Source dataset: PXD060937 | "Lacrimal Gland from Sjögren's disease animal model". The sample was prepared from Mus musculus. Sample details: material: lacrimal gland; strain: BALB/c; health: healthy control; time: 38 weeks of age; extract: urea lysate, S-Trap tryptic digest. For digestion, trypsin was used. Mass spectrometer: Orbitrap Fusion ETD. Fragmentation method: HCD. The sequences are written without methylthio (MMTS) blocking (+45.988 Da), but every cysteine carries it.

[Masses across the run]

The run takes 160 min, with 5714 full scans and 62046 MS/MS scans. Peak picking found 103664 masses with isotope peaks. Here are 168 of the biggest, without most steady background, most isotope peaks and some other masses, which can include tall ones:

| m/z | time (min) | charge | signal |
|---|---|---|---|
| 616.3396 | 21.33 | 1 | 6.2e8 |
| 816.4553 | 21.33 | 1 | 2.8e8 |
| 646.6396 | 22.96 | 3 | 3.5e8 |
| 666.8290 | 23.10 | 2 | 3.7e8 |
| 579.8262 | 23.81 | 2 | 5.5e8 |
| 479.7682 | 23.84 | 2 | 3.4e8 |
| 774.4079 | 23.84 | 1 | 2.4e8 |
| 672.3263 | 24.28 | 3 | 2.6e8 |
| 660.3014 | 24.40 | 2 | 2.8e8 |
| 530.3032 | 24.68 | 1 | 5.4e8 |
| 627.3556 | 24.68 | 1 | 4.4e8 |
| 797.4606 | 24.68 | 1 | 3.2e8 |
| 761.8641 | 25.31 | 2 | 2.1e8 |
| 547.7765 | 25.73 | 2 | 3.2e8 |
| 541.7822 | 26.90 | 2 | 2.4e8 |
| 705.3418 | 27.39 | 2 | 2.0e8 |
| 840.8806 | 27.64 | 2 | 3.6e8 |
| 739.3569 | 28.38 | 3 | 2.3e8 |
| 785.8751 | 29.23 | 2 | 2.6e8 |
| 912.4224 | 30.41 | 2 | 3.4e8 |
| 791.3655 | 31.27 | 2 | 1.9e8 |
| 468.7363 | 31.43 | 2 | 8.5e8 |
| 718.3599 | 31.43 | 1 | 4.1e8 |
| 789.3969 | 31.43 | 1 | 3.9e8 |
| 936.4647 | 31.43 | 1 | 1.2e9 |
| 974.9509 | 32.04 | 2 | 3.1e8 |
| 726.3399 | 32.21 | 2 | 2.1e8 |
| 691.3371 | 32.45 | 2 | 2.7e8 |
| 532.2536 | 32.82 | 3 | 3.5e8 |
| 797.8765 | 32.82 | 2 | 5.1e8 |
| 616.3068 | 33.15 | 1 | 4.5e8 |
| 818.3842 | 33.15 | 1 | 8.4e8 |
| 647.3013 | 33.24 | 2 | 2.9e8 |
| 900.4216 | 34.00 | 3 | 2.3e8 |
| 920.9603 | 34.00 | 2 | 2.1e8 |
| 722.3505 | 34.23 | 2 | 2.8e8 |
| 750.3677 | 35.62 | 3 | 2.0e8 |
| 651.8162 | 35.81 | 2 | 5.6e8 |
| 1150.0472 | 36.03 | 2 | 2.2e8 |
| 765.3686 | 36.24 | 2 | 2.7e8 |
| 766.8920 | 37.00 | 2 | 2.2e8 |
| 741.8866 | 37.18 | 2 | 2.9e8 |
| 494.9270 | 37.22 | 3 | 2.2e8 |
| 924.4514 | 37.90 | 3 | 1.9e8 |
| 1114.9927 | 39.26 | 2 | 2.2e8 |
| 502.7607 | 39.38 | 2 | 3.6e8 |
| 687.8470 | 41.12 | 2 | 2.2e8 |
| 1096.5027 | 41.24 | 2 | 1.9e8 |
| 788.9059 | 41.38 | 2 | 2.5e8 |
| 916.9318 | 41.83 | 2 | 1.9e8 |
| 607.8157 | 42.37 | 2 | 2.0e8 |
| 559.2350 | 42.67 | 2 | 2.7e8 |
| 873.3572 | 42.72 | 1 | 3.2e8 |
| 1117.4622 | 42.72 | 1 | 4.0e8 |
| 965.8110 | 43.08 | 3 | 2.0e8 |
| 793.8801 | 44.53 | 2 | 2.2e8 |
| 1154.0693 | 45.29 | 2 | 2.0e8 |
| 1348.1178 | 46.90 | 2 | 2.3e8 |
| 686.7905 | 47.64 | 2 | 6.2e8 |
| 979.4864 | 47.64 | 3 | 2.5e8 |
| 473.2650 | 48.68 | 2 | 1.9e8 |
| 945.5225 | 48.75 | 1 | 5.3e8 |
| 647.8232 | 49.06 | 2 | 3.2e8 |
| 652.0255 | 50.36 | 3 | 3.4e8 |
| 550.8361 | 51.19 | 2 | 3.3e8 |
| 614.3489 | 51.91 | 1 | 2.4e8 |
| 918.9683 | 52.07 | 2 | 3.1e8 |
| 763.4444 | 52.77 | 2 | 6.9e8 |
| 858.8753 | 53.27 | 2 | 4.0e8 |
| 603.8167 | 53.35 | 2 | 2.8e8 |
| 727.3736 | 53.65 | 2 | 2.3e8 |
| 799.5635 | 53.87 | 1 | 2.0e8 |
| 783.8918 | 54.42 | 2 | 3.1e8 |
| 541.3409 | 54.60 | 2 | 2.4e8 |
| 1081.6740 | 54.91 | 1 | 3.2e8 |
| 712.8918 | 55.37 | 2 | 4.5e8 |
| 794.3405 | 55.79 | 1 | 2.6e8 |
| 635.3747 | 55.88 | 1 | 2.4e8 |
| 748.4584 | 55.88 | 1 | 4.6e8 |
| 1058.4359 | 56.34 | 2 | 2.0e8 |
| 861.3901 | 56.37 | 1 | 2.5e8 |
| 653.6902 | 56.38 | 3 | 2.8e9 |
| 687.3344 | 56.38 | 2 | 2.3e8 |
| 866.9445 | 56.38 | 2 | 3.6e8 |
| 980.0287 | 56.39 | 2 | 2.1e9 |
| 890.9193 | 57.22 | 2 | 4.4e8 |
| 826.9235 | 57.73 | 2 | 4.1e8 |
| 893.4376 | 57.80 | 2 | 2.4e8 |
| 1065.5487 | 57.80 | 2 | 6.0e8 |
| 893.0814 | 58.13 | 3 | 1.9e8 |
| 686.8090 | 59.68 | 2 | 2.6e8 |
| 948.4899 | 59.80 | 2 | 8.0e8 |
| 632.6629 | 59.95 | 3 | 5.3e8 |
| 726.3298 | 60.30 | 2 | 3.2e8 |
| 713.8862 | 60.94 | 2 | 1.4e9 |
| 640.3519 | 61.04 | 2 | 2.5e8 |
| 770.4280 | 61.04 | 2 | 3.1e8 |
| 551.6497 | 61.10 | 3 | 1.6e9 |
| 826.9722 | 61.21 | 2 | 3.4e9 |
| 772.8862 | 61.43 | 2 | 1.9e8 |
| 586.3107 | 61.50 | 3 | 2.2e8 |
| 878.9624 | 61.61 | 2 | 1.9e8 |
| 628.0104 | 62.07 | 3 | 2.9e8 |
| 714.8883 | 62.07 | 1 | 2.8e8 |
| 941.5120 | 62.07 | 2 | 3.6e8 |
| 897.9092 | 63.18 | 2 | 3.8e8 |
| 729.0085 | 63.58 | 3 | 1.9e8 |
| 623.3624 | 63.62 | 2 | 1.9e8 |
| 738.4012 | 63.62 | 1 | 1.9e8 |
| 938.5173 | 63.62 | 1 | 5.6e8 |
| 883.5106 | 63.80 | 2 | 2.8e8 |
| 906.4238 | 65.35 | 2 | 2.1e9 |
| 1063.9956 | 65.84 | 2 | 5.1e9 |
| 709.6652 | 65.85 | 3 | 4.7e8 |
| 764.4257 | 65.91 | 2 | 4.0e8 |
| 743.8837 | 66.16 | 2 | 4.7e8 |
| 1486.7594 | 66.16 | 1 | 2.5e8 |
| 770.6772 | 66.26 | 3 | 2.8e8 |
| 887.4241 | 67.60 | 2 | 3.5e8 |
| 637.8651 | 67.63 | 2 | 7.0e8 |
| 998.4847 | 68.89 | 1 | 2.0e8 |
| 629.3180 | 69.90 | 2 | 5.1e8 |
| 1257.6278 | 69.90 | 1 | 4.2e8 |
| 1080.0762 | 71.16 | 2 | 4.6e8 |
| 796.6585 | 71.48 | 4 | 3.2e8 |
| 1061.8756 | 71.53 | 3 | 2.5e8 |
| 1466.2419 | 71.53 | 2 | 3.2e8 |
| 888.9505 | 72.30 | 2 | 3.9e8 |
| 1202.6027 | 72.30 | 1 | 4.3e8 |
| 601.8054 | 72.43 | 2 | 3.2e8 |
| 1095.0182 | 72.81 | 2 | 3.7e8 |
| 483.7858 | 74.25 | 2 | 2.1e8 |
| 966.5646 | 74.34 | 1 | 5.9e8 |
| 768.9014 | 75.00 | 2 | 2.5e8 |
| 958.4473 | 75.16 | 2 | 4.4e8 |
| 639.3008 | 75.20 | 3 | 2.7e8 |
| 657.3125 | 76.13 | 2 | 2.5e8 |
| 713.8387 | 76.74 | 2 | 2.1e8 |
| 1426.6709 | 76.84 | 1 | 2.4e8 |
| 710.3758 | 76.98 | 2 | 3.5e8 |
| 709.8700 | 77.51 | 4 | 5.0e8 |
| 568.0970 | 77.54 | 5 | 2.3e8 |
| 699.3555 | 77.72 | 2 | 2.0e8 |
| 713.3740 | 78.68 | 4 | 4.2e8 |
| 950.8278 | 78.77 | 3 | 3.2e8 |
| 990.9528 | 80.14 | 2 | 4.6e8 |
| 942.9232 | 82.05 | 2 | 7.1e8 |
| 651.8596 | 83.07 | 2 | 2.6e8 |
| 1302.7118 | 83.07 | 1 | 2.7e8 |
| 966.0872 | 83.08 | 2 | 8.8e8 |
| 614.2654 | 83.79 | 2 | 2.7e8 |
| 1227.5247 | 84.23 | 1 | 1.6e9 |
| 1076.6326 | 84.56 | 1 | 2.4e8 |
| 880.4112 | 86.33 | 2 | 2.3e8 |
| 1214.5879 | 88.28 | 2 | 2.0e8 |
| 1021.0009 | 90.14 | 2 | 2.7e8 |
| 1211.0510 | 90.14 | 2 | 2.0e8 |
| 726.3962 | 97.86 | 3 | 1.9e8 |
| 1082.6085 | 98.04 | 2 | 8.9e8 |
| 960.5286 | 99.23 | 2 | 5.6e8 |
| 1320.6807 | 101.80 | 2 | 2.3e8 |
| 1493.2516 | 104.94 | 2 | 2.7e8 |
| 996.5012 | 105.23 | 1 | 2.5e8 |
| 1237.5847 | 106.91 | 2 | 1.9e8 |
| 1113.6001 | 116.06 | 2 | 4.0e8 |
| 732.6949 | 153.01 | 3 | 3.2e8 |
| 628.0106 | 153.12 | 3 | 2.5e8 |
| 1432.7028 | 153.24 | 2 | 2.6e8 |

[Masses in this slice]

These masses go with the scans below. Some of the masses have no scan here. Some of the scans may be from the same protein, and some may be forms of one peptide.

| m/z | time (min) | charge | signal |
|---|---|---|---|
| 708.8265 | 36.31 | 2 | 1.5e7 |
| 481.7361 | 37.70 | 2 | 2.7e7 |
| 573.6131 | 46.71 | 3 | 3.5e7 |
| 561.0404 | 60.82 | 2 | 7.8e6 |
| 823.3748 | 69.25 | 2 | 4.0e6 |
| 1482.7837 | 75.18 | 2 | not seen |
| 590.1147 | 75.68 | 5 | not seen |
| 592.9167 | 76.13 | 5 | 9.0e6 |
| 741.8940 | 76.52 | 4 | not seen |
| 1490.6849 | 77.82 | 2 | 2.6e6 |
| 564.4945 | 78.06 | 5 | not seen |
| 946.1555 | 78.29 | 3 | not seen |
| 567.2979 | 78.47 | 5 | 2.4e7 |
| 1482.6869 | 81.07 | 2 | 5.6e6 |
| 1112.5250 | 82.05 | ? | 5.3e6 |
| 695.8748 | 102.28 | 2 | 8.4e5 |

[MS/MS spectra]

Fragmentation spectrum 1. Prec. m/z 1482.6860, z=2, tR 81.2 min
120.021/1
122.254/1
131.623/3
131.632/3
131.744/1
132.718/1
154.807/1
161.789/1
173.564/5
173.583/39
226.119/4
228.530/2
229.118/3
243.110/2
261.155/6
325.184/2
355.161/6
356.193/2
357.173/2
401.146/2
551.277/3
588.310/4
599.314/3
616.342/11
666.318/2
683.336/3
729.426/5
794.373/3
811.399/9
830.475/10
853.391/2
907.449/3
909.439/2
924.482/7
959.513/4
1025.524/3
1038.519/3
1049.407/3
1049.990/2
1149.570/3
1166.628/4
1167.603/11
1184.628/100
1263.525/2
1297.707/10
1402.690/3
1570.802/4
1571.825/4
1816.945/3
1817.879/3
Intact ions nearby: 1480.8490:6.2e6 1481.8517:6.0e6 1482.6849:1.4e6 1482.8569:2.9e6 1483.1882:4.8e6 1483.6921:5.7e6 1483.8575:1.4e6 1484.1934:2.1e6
Putative IDs:
#1 VEMGTSSQNDVDMSWIPQETLNQINK | 90%
Identified fragments: 226.119 internal PQ, 229.118 b2, 243.110 internal QN, 261.155 y2, 355.161 internal PQE, 356.193 internal LNQ, 599.314 y5-17, 616.342 y5, 683.336 internal PQETLN, 729.426 y6, 830.475 y7, 959.513 y8, 1049.407 b10, 1166.628 y10-18, 1167.603 y10-17, 1184.628 y10, 1263.525 b12, 1297.707 y11, 1570.802 y13

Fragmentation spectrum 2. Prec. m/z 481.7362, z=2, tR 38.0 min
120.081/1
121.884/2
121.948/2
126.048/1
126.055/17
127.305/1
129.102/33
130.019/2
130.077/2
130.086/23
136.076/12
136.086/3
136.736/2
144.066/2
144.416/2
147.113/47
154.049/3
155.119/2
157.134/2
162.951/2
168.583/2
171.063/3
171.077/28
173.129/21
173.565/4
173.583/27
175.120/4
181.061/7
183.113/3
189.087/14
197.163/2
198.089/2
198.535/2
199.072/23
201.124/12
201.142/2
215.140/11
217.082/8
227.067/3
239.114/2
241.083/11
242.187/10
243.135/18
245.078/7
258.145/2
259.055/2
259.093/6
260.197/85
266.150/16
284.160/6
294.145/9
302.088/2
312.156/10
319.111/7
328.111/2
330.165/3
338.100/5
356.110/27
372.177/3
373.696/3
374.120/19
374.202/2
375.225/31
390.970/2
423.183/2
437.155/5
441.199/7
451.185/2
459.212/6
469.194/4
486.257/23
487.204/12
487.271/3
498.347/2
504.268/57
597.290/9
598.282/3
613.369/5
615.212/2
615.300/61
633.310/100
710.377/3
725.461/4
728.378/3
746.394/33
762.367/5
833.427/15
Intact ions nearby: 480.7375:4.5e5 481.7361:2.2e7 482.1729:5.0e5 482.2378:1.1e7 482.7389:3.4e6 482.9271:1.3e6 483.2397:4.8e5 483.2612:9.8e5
Putative IDs:
#1 ELSEEDLK | 99%
Identified fragments: 129.102 y1-18, 130.086 y1-17, 147.113 y1, 173.129 internal LS-28, 183.113 internal LS-18, 189.087 internal SE-28, 199.072 internal SE-18, 201.124 internal LS, 215.140 a2, 217.082 internal SE, 227.067 internal ED-18, 241.083 internal EE-18, 242.187 y2-18, 243.135 b2, 245.078 internal ED, 259.093 internal EE, 260.197 y2, 312.156 b3-18, 330.165 b3, 356.110 internal EED-18, 374.120 internal EED, 375.225 y3, 441.199 b4-18, 459.212 b4, 486.257 y4-18, 487.204 internal EEDL, 504.268 y4, 615.300 y5-18, 633.310 y5, 833.427 y7

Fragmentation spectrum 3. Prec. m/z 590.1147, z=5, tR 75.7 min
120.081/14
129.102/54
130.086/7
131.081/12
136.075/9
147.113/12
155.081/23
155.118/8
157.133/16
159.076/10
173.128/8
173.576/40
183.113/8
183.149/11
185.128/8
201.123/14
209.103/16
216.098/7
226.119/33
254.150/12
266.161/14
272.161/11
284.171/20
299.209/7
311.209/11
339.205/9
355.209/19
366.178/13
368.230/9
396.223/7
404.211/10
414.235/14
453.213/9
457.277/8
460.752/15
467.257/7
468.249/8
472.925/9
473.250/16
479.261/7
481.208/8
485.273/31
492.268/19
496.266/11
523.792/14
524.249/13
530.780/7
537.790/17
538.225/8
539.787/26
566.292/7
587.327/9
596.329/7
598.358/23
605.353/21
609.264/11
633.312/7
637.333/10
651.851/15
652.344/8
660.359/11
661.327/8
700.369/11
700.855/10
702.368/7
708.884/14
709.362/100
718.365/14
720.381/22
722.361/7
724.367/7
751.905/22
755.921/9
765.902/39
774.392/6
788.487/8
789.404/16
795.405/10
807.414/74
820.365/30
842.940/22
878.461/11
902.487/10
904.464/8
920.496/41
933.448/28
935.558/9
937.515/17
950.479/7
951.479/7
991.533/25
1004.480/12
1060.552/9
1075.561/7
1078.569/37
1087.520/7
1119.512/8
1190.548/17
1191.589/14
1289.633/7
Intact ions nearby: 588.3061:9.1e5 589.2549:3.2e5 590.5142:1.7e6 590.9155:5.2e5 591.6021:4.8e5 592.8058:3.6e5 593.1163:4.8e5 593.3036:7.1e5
Putative IDs:
#1 KVADALAS(-18.01)AAGHLDDLPGALSALSDLHAHK | 70%
#2 KVADALASAAGHLD(-18.01)DLPGALSALSDLHAHK | 5%
Identified fragments, assuming the first: 129.102 y1-18, 130.086 y1-17, 131.081 internal SA-28, 147.113 y1, 155.081 internal PG, 157.133 internal AL-28, 159.076 internal SA, 173.128 internal LS-28, 183.113 internal LS-18, 185.128 internal AL, 201.123 internal LS, 209.103 internal HA, 226.119 internal PGA, 254.150 internal LAS(-18.01), 266.161 y2-18, 272.161 internal ALS, 284.171 y2, 299.209 b3, 339.205 internal LPGA, 355.209 y3, 366.178 internal HLD, 396.223 b4-18, 404.211 y7(2+), 414.235 b4, 453.213 internal SDLH, 457.277 a5, 460.752 y8(2+), 467.257 b5-18, 468.249 b5-17, 472.925 y14(3+), 481.208 internal HLDD, 485.273 b5, 492.268 y4, 496.266 y9(2+), 530.780 y10-18(2+), 537.790 b12(2+), 539.787 y10(2+), 587.327 y11-18(2+), 596.329 y11(2+), 598.358 b6, 605.353 y5, 651.851 b14(2+), 660.359 y13(2+), 700.369 y14-17(2+), 702.368 y6-18, 708.884 y14(2+), 709.362 b15(2+), 720.381 y6, 765.902 b16(2+), 789.404 y7-18, 807.414 y7, 842.940 b18(2+), 878.461 b19(2+), 902.487 y8-18, 920.496 y8, 937.515 b11, 991.533 y9, 1060.552 y10-18, 1078.569 y10

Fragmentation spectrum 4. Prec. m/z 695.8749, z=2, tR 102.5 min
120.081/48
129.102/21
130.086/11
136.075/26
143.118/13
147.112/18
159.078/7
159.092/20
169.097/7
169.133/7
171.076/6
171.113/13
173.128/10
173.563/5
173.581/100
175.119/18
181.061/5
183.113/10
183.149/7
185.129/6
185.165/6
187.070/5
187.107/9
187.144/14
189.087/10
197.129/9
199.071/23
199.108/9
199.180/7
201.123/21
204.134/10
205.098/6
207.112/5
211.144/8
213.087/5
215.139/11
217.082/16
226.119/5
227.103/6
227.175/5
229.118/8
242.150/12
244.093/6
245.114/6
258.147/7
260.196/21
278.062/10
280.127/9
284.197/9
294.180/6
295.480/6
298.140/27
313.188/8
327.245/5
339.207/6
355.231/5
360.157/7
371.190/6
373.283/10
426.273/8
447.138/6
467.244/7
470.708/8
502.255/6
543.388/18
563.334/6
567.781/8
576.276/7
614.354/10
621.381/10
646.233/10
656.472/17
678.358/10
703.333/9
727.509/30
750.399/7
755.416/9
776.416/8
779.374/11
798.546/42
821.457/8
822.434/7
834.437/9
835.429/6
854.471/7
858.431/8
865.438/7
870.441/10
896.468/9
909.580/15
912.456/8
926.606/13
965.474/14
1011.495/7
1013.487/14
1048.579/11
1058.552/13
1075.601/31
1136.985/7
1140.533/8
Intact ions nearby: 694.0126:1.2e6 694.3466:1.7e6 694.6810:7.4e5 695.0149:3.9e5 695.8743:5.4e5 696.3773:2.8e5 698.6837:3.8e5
Putative IDs:
#1 ESVCQAALGLILK | 99%
Identified fragments: 129.102 y1-18, 130.086 y1-17, 147.112 y1, 189.087 a2, 199.071 b2-18, 217.082 b2, 242.150 internal ALG, 260.196 y2, 284.197 internal LGL, 298.140 b3-18, 313.188 internal AALG, 373.283 y3, 447.138 b4-18, 543.388 y5, 646.233 b6-18, 656.472 y6, 727.509 y7, 798.546 y8, 909.580 y9-17, 926.606 y9, 1075.601 y10

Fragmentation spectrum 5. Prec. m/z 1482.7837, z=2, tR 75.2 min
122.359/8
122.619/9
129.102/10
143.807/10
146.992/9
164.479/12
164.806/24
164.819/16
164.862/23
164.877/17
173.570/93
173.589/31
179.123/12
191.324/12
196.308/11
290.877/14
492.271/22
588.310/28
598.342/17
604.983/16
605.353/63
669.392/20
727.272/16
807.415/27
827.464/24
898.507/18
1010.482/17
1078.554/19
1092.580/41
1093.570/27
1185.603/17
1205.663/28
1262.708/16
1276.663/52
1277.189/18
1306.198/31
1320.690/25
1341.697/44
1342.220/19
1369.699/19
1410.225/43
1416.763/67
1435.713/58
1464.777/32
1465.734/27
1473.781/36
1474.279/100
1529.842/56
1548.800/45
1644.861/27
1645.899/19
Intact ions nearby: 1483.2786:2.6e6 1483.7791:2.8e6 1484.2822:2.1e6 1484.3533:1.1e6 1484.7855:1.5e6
Putative IDs:
#1 KVADALASAAGHLDDLPGALSALSDLHAHK | 90%
Identified fragments: 129.102 y1-18, 492.271 y4, 605.353 y5, 669.392 b7, 807.415 y7, 827.464 b9, 898.507 b10, 1078.554 y10, 1092.580 b12, 1205.663 b13, 1320.690 b14, 1410.225 y29-17(2+), 1416.763 y14, 1435.713 b15, 1473.781 p-18(2+), 1474.279 p-17(2+), 1529.842 y15, 1548.800 b16, 1644.861 y16

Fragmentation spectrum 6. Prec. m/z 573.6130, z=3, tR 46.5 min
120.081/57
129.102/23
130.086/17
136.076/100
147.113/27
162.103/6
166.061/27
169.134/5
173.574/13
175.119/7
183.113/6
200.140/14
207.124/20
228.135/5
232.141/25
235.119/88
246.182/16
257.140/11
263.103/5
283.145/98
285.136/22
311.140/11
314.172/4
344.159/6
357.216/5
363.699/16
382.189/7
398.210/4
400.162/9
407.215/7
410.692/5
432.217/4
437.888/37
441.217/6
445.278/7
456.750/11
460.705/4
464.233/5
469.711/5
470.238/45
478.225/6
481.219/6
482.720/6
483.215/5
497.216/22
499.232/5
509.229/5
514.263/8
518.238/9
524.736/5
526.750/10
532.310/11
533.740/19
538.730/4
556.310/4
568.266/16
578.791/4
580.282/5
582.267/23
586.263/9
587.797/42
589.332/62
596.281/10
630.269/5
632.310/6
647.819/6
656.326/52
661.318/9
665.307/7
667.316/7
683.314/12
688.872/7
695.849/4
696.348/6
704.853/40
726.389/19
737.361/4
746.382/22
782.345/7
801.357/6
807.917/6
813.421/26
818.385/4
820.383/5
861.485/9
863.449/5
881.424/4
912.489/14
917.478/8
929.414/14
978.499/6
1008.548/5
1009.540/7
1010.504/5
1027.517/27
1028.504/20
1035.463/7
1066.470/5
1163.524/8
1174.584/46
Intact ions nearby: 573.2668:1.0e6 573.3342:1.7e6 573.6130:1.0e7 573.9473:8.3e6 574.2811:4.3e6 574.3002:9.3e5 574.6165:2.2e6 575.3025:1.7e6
Putative IDs:
#1 YFPHFDVSHGSAQVK | 99%
Identified fragments: 120.081 immonium F, 129.102 y1-18, 130.086 y1-17, 136.076 immonium Y, 147.113 y1, 200.140 internal QV-28, 207.124 internal PH-28, 228.135 internal QV, 235.119 internal PH, 246.182 y2, 257.140 internal HF-28, 263.103 internal FD, 283.145 a2, 285.136 internal HF, 311.140 b2, 344.159 internal GSAQ, 357.216 y3-17, 363.699 y7(2+), 382.189 internal FPH, 398.210 y8-18(2+), 400.162 internal HFD, 407.215 y8(2+), 437.888 y12(3+), 445.278 y4, 456.750 y9(2+), 470.238 y13(3+), 497.216 internal PHFD, 499.232 internal HFDV, 514.263 y10(2+), 532.310 y5, 578.791 y11-18(2+), 587.797 y11(2+), 589.332 y6, 596.281 internal PHFDV, 647.819 y12-17(2+), 656.326 y12(2+), 683.314 internal PHFDVS, 695.849 y13-18(2+), 696.348 y13-18(2+) iso1, 704.853 y13(2+), 726.389 y7, 813.421 y8, 912.489 y9, 1027.517 y10, 1174.584 y11

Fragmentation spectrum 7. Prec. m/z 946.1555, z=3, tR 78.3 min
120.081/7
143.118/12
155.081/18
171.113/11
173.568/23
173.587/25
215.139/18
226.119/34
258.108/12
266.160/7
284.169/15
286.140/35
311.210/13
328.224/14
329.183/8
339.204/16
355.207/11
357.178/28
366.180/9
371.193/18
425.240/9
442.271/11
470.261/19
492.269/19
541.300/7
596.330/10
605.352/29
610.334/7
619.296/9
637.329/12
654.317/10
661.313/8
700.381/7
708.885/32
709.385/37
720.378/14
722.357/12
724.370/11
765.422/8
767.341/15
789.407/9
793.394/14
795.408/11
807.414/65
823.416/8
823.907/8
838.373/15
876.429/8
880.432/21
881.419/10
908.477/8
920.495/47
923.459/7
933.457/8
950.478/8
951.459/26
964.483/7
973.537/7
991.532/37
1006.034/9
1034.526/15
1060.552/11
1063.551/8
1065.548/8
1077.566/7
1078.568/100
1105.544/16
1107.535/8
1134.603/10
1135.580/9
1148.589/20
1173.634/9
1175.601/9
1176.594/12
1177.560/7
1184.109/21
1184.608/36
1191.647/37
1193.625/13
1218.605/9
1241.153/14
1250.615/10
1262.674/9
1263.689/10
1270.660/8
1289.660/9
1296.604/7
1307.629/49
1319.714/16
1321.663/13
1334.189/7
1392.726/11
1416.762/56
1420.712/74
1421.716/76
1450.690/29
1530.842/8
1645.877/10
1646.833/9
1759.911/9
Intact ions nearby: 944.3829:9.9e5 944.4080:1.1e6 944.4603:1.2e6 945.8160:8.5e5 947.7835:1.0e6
Against scan 5, the neutral mass is about 128.11 Da lighter. Recurring here: scan 5's y4, y5, y7, y10 and y14. Moved by the same mass: that scan's b12 to 964.483 (b11 here), b13 to 1077.566 (b12 here), b15 to 1307.629 (b14 here), b16 to 1420.712 (b15 here).
Putative IDs:
#1 VADALASAAGHLDDLPGALSALSDLHAHK | 99%
Identified fragments: 143.118 a2, 155.081 internal PG, 171.113 b2, 226.119 internal PGA, 258.108 internal ADA, 266.160 y2-18, 284.169 y2, 286.140 b3, 329.183 a4, 339.204 internal LPGA, 355.207 y3, 357.178 b4, 366.180 internal HLD, 371.193 internal ADAL, 470.261 b5, 492.269 y4, 541.300 b6, 596.330 y11(2+), 605.352 y5, 654.317 b14(2+), 700.381 y14-17(2+), 708.885 y14(2+), 709.385 y14(2+) iso1, 720.378 y6, 765.422 y15(2+), 789.407 y7-18, 807.414 y7, 823.416 b18(2+), 920.495 y8, 964.483 b11, 991.532 y9, 1060.552 y10-18, 1077.566 b12, 1078.568 y10, 1148.589 y23(2+), 1173.634 y11-18, 1175.601 y24-17(2+), 1184.109 y24(2+), 1184.608 y24(2+) iso1, 1191.647 y11, 1262.674 y12, 1307.629 b14, 1319.714 y13, 1416.762 y14, 1420.712 b15, 1421.716 b15 iso1, 1759.911 y17

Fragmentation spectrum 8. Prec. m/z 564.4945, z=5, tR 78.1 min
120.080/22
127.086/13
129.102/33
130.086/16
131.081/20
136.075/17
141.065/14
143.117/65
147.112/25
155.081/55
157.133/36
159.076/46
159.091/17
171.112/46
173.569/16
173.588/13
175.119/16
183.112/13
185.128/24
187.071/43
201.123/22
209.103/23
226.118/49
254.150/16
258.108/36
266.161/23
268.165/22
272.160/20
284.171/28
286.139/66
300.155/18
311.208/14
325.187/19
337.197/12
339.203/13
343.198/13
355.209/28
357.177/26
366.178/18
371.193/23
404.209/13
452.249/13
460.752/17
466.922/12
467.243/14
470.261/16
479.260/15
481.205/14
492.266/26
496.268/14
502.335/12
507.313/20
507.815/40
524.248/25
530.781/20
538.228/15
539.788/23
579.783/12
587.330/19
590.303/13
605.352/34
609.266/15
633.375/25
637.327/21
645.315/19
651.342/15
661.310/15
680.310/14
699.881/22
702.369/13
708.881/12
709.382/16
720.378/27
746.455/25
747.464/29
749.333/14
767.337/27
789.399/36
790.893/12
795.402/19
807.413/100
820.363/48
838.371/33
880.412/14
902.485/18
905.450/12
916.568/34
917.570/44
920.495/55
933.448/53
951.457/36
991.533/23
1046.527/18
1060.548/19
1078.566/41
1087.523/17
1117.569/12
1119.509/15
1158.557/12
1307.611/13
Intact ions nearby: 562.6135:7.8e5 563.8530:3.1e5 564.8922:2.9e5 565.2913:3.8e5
Putative IDs: no confident match

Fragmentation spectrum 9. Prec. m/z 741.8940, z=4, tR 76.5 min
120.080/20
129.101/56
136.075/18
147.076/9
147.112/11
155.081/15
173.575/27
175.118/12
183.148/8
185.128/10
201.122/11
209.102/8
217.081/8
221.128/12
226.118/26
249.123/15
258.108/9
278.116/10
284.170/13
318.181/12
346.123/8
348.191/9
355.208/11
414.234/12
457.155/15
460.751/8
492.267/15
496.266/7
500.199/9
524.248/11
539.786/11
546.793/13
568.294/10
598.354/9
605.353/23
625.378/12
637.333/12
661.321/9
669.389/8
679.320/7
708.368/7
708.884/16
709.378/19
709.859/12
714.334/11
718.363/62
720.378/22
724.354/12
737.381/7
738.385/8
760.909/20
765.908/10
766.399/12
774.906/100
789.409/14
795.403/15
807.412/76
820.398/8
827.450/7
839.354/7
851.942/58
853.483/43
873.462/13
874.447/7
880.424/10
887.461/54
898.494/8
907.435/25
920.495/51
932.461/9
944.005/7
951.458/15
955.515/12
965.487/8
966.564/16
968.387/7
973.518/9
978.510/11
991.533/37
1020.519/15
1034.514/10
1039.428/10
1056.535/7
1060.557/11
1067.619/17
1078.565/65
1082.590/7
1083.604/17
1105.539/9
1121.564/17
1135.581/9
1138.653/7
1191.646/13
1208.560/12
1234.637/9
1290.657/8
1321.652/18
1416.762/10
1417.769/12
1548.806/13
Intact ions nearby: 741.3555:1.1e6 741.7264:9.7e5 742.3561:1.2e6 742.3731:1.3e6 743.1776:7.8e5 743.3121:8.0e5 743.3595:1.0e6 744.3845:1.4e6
Same neutral mass as scan 5, in a different charge state. The peaks in common include that scan's b7, b10, b16, y4, y5, y7, y10 and y14.
Putative IDs:
#1 KVADALASAAGHLDDLPGALSALSDLHAHK | 99%
Identified fragments: 129.101 y1-18, 147.112 y1, 155.081 internal PG, 185.128 internal AL, 201.122 internal LS, 209.102 internal HA, 226.118 internal PGA, 258.108 internal ADA, 284.170 y2, 355.208 y3, 414.234 b4, 460.751 y8(2+), 492.267 y4, 496.266 y9(2+), 539.786 y10(2+), 546.793 b12(2+), 568.294 b18(3+), 598.354 b6, 605.353 y5, 669.389 b7, 708.884 y14(2+), 718.363 b15(2+), 720.378 y6, 765.908 b16-18(2+), 766.399 b16-17(2+), 774.906 b16(2+), 789.409 y7-18, 807.412 y7, 851.942 b18(2+), 887.461 b19(2+), 898.494 b10, 920.495 y8, 944.005 b20(2+), 955.515 b11, 973.518 y9-18, 978.510 b21-18(2+), 991.533 y9, 1060.557 y10-18, 1078.565 y10, 1191.646 y11, 1416.762 y14, 1417.769 y14 iso1, 1548.806 b16

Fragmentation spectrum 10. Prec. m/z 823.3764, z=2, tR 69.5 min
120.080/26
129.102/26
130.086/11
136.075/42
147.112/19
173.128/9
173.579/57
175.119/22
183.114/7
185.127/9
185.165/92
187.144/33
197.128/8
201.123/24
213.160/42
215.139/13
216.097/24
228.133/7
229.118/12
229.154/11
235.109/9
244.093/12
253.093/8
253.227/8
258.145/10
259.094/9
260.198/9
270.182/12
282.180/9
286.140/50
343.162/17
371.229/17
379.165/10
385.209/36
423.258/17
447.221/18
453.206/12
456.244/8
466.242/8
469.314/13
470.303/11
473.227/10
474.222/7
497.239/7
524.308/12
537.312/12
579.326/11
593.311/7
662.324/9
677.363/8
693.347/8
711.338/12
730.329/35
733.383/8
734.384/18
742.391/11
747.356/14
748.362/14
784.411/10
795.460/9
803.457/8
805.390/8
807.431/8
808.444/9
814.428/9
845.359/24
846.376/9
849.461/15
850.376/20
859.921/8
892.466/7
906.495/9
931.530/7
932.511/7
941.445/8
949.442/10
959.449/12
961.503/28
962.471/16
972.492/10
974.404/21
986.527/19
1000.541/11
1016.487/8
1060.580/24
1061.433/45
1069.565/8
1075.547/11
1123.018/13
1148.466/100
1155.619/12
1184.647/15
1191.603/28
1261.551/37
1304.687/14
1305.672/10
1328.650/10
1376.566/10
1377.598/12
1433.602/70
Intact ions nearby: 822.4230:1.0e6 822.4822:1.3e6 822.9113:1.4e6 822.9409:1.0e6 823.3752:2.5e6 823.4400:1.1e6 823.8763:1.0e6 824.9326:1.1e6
Putative IDs:
#1 VLGDLSSEDGCTYLK | 99%
Identified fragments: 129.102 y1-18, 130.086 y1-17, 136.075 immonium Y, 147.112 y1, 185.165 a2, 213.160 b2, 260.198 y2, 270.182 b3, 286.140 internal LGD, 385.209 b4, 423.258 y3, 524.308 y4, 730.329 y6, 845.359 y7, 974.404 y8, 1061.433 y9, 1148.466 y10, 1261.551 y11, 1376.566 y12, 1433.602 y13

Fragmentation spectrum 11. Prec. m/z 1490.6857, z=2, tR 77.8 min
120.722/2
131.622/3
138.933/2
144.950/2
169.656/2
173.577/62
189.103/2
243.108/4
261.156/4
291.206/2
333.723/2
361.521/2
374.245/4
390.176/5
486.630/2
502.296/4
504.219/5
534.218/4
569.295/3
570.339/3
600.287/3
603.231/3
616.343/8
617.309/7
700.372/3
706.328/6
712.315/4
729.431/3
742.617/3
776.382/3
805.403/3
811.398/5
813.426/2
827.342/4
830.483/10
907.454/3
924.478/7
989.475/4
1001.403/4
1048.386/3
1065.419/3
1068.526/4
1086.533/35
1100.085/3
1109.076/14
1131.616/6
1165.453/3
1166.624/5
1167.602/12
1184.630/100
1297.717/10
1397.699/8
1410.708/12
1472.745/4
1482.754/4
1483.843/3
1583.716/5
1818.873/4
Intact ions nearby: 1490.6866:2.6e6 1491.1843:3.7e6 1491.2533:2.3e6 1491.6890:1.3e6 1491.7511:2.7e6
Against scan 1, this peptide measures about 16.00 Da heavier. The peaks in common include scan 1's y2, y5, y6, y7, y10 and y11. Shifted by that mass: that scan's b10 to 1065.419.
Putative IDs:
#1 VEM(+15.99)GTSSQNDVDMSWIPQETLNQINK | 90%
Identified fragments: 261.156 y2, 374.245 y3, 502.296 y4, 534.218 b5, 569.295 internal PQETL, 616.343 y5, 729.431 y6, 830.483 y7, 1048.386 b10-17, 1065.419 b10, 1166.624 y10-18, 1167.602 y10-17, 1184.630 y10, 1297.717 y11
Probable second peptide in the scan: NFQNIFPPSATLHLSNIPPSVSEDDLK, charge 2, m/z 1490.75; its peaks: 390.176 b3, 504.219 b4, 617.309 b5, 706.328 y6, 1086.533 y10

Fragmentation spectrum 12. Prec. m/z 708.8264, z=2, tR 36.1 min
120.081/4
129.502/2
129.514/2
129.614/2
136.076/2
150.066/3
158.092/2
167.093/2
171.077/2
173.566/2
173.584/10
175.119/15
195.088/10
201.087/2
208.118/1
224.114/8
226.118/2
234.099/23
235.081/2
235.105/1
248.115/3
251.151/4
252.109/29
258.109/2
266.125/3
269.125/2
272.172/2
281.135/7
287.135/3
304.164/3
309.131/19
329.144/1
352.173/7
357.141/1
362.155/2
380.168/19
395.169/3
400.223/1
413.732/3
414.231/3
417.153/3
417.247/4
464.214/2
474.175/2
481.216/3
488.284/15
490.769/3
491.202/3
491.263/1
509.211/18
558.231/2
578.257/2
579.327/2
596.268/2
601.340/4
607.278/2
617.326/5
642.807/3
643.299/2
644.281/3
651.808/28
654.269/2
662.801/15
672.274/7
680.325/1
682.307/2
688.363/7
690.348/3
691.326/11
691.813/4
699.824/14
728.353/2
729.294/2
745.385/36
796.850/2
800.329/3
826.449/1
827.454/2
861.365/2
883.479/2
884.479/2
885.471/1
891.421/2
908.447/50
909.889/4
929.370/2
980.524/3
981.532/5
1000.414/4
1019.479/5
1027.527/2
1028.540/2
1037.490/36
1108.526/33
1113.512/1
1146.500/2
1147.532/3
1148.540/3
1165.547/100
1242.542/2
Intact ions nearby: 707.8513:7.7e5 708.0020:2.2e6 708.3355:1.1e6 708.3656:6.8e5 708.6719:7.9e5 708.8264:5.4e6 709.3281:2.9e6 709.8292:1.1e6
Putative IDs:
#1 GGHGAEYGAEALER | 99%
Identified fragments: 136.076 immonium Y, 158.092 y1-17, 167.093 internal GH-28, 175.119 y1, 195.088 internal GH, 201.087 internal AE, 224.114 a3, 234.099 b3-18, 252.109 b3, 258.109 internal GAE, 266.125 internal HGA, 281.135 a4, 287.135 y2-17, 304.164 y2, 309.131 b4, 329.144 internal GAEA, 352.173 a5, 362.155 b5-18, 380.168 b5, 395.169 internal HGAE, 400.223 y3-17, 417.247 y3, 481.216 a6, 488.284 y4, 491.202 b6-18, 509.211 b6, 617.326 y5, 642.807 y12-18(2+), 643.299 y12-17(2+), 644.281 a7, 651.808 y12(2+), 654.269 b7-18, 672.274 b7, 680.325 y13(2+), 688.363 y6, 699.824 p-18(2+), 728.353 y7-17, 729.294 b8, 745.385 y7, 800.329 b9, 891.421 y8-17, 908.447 y8, 929.370 b10, 1000.414 b11, 1019.479 y9-18, 1037.490 y9, 1108.526 y10, 1147.532 y11-18, 1148.540 y11-18 iso1, 1165.547 y11, 1242.542 b13

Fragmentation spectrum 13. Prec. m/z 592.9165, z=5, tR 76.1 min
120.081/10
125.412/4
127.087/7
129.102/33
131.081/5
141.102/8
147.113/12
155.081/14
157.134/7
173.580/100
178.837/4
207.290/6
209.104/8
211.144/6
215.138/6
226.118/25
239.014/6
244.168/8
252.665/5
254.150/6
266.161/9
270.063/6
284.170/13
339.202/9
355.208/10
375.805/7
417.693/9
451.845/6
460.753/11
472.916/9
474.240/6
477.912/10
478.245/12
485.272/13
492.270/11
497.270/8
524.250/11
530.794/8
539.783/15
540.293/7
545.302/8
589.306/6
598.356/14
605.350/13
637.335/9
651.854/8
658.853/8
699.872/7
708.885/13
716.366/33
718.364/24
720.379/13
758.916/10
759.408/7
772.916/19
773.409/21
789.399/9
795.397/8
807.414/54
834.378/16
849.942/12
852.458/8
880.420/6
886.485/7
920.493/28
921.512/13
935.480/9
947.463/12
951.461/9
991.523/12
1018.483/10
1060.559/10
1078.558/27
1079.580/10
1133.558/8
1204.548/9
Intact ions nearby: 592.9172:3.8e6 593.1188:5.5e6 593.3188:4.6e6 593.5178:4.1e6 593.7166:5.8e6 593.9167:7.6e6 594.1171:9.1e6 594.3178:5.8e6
Putative IDs:
#1 KIADALASAAGHLD(-18.01)DLPGALSALSDLHAHK | 40%
#2 KIAD(-18.01)ALASAAGHLDDLPGALSALSDLHAHK | 20%
#3 KIADALAS(-18.01)AAGHLDDLPGALSALSDLHAHK | 15%
#4 KIADALASAAGHLDD(-18.01)LPGALSALSDLHAHK | 10%
Identified fragments, assuming the first: 129.102 y1-18, 147.113 y1, 226.118 internal PGA, 266.161 y2-18, 284.170 y2, 339.202 internal LPGA, 355.208 y3, 460.753 y8(2+), 472.916 y14(3+), 477.912 b15(3+), 478.245 b15(3+) iso1, 485.272 b11(2+), 492.270 y4, 497.270 internal PGALSA, 539.783 y10(2+), 589.306 p-18(5+), 605.350 y5, 651.854 y13-17(2+), 658.853 b14(2+), 699.872 y14-18(2+), 708.885 y14(2+), 716.366 b15(2+), 720.379 y6, 772.916 b16(2+), 789.399 y7-18, 807.414 y7, 849.942 b18(2+), 920.493 y8, 991.523 y9, 1060.559 y21(2+), 1078.558 y10

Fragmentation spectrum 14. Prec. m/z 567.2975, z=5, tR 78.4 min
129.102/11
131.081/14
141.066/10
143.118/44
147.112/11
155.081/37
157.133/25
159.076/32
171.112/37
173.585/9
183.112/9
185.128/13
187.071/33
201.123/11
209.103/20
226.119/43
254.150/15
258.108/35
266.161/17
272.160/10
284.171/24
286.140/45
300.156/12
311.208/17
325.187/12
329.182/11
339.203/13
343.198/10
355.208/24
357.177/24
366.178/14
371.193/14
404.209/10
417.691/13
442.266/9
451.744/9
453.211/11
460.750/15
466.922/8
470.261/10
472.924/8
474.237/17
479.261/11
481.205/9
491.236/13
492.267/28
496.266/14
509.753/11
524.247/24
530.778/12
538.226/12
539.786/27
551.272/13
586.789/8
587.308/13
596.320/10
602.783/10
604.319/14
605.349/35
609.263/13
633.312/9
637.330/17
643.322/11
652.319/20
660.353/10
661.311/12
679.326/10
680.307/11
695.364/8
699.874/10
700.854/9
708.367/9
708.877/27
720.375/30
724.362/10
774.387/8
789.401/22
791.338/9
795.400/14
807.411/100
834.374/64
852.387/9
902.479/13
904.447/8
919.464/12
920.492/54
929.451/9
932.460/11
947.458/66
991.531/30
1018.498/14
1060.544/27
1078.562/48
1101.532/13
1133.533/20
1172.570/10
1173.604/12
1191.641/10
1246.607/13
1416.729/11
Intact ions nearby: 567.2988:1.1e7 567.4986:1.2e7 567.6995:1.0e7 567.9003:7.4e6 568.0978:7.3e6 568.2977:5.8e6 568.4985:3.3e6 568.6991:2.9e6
Putative IDs:
#1 IADALASAAGHLDD(-18.01)LPGALSALSDLHAHK | 40%
#2 IADALASAAGHLD(-18.01)DLPGALSALSDLHAHK | 40%
Identified fragments, assuming the first: 129.102 y1-18, 131.081 internal AS-28, 141.066 internal AS-18, 147.112 y1, 155.081 internal PG, 157.133 a2, 159.076 internal AS, 183.112 internal LS-18, 185.128 b2, 187.071 internal AD, 201.123 internal LS, 209.103 internal HA, 226.119 internal PGA, 258.108 internal ADA, 266.161 y2-18, 272.160 a3, 284.171 y2, 300.156 b3, 329.182 internal GALS, 339.203 internal LPGA, 343.198 a4, 355.208 y3, 366.178 internal HLD, 371.193 b4, 404.209 y7(2+), 451.744 y8-18(2+), 453.211 internal SDLH, 460.750 y8(2+), 472.924 y14(3+), 492.267 y4, 496.266 y9(2+), 530.778 y10-18(2+), 539.786 y10(2+), 596.320 y11(2+), 605.349 y5, 652.319 b14(2+), 660.353 y13(2+), 695.364 b8-18, 699.874 y14-18(2+), 708.877 y14(2+), 720.375 y6, 789.401 y7-18, 807.411 y7, 902.479 y8-18, 919.464 y18-17(2+), 920.492 y8, 991.531 y9, 1060.544 y21(2+), 1078.562 y10, 1191.641 y11, 1416.729 b15

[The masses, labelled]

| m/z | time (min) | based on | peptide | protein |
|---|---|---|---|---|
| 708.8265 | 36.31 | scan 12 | GGHGAEYGAEALER | Hba (or a close relative) |
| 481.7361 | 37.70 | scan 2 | ELSEEDLK | Nadk2 |
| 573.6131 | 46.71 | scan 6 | YFPHFDVSHGSAQVK | Hba (or a close relative) |
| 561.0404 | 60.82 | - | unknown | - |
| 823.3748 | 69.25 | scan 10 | VLGDLSSEDGCTYLK | Mccc1 |
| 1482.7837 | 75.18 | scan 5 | KVADALASAAGHLDDLPGALSALSDLHAHK | Hba (or a close relative) |
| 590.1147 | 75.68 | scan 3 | KVADALAS(-18.01)AAGHLDDLPGALSALSDLHAHK (uncertain) | Hba (or a close relative), if the peptide is right |
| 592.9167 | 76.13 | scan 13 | KIADALASAAGHLD(-18.01)DLPGALSALSDLHAHK (site uncertain) | a variant or close relative of Hba |
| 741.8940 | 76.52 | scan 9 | KVADALASAAGHLDDLPGALSALSDLHAHK | Hba (or a close relative) |
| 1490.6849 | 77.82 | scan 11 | VEM(+15.99)GTSSQNDVDMSWIPQETLNQINK | Ssr1 |
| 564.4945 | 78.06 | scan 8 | unknown | - |
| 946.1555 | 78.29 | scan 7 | VADALASAAGHLDDLPGALSALSDLHAHK | Hba (or a close relative) |
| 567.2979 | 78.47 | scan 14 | IADALASAAGHLDD(-18.01)LPGALSALSDLHAHK (only a guess) | a variant or close relative of Hba, if the peptide is right |
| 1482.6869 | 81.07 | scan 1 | VEMGTSSQNDVDMSWIPQETLNQINK | Ssr1 |
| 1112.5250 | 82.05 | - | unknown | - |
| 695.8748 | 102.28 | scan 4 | ESVCQAALGLILK | Mccc1 |

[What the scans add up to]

- Scans 4 and 10: 2 peptides of Methylcrotonoyl-CoA carboxylase subunit alpha, mitochondrial (Mccc1, Q99MR8). These scans cover residues 502-514 and 581-595 of its 717 residues.
- Scans 5, 6, 7, 9, 12 and 13: 5 peptides of Hemoglobin subunit alpha (Hba, P01942) or of its close relatives. Scans 3 and 14 may belong here too.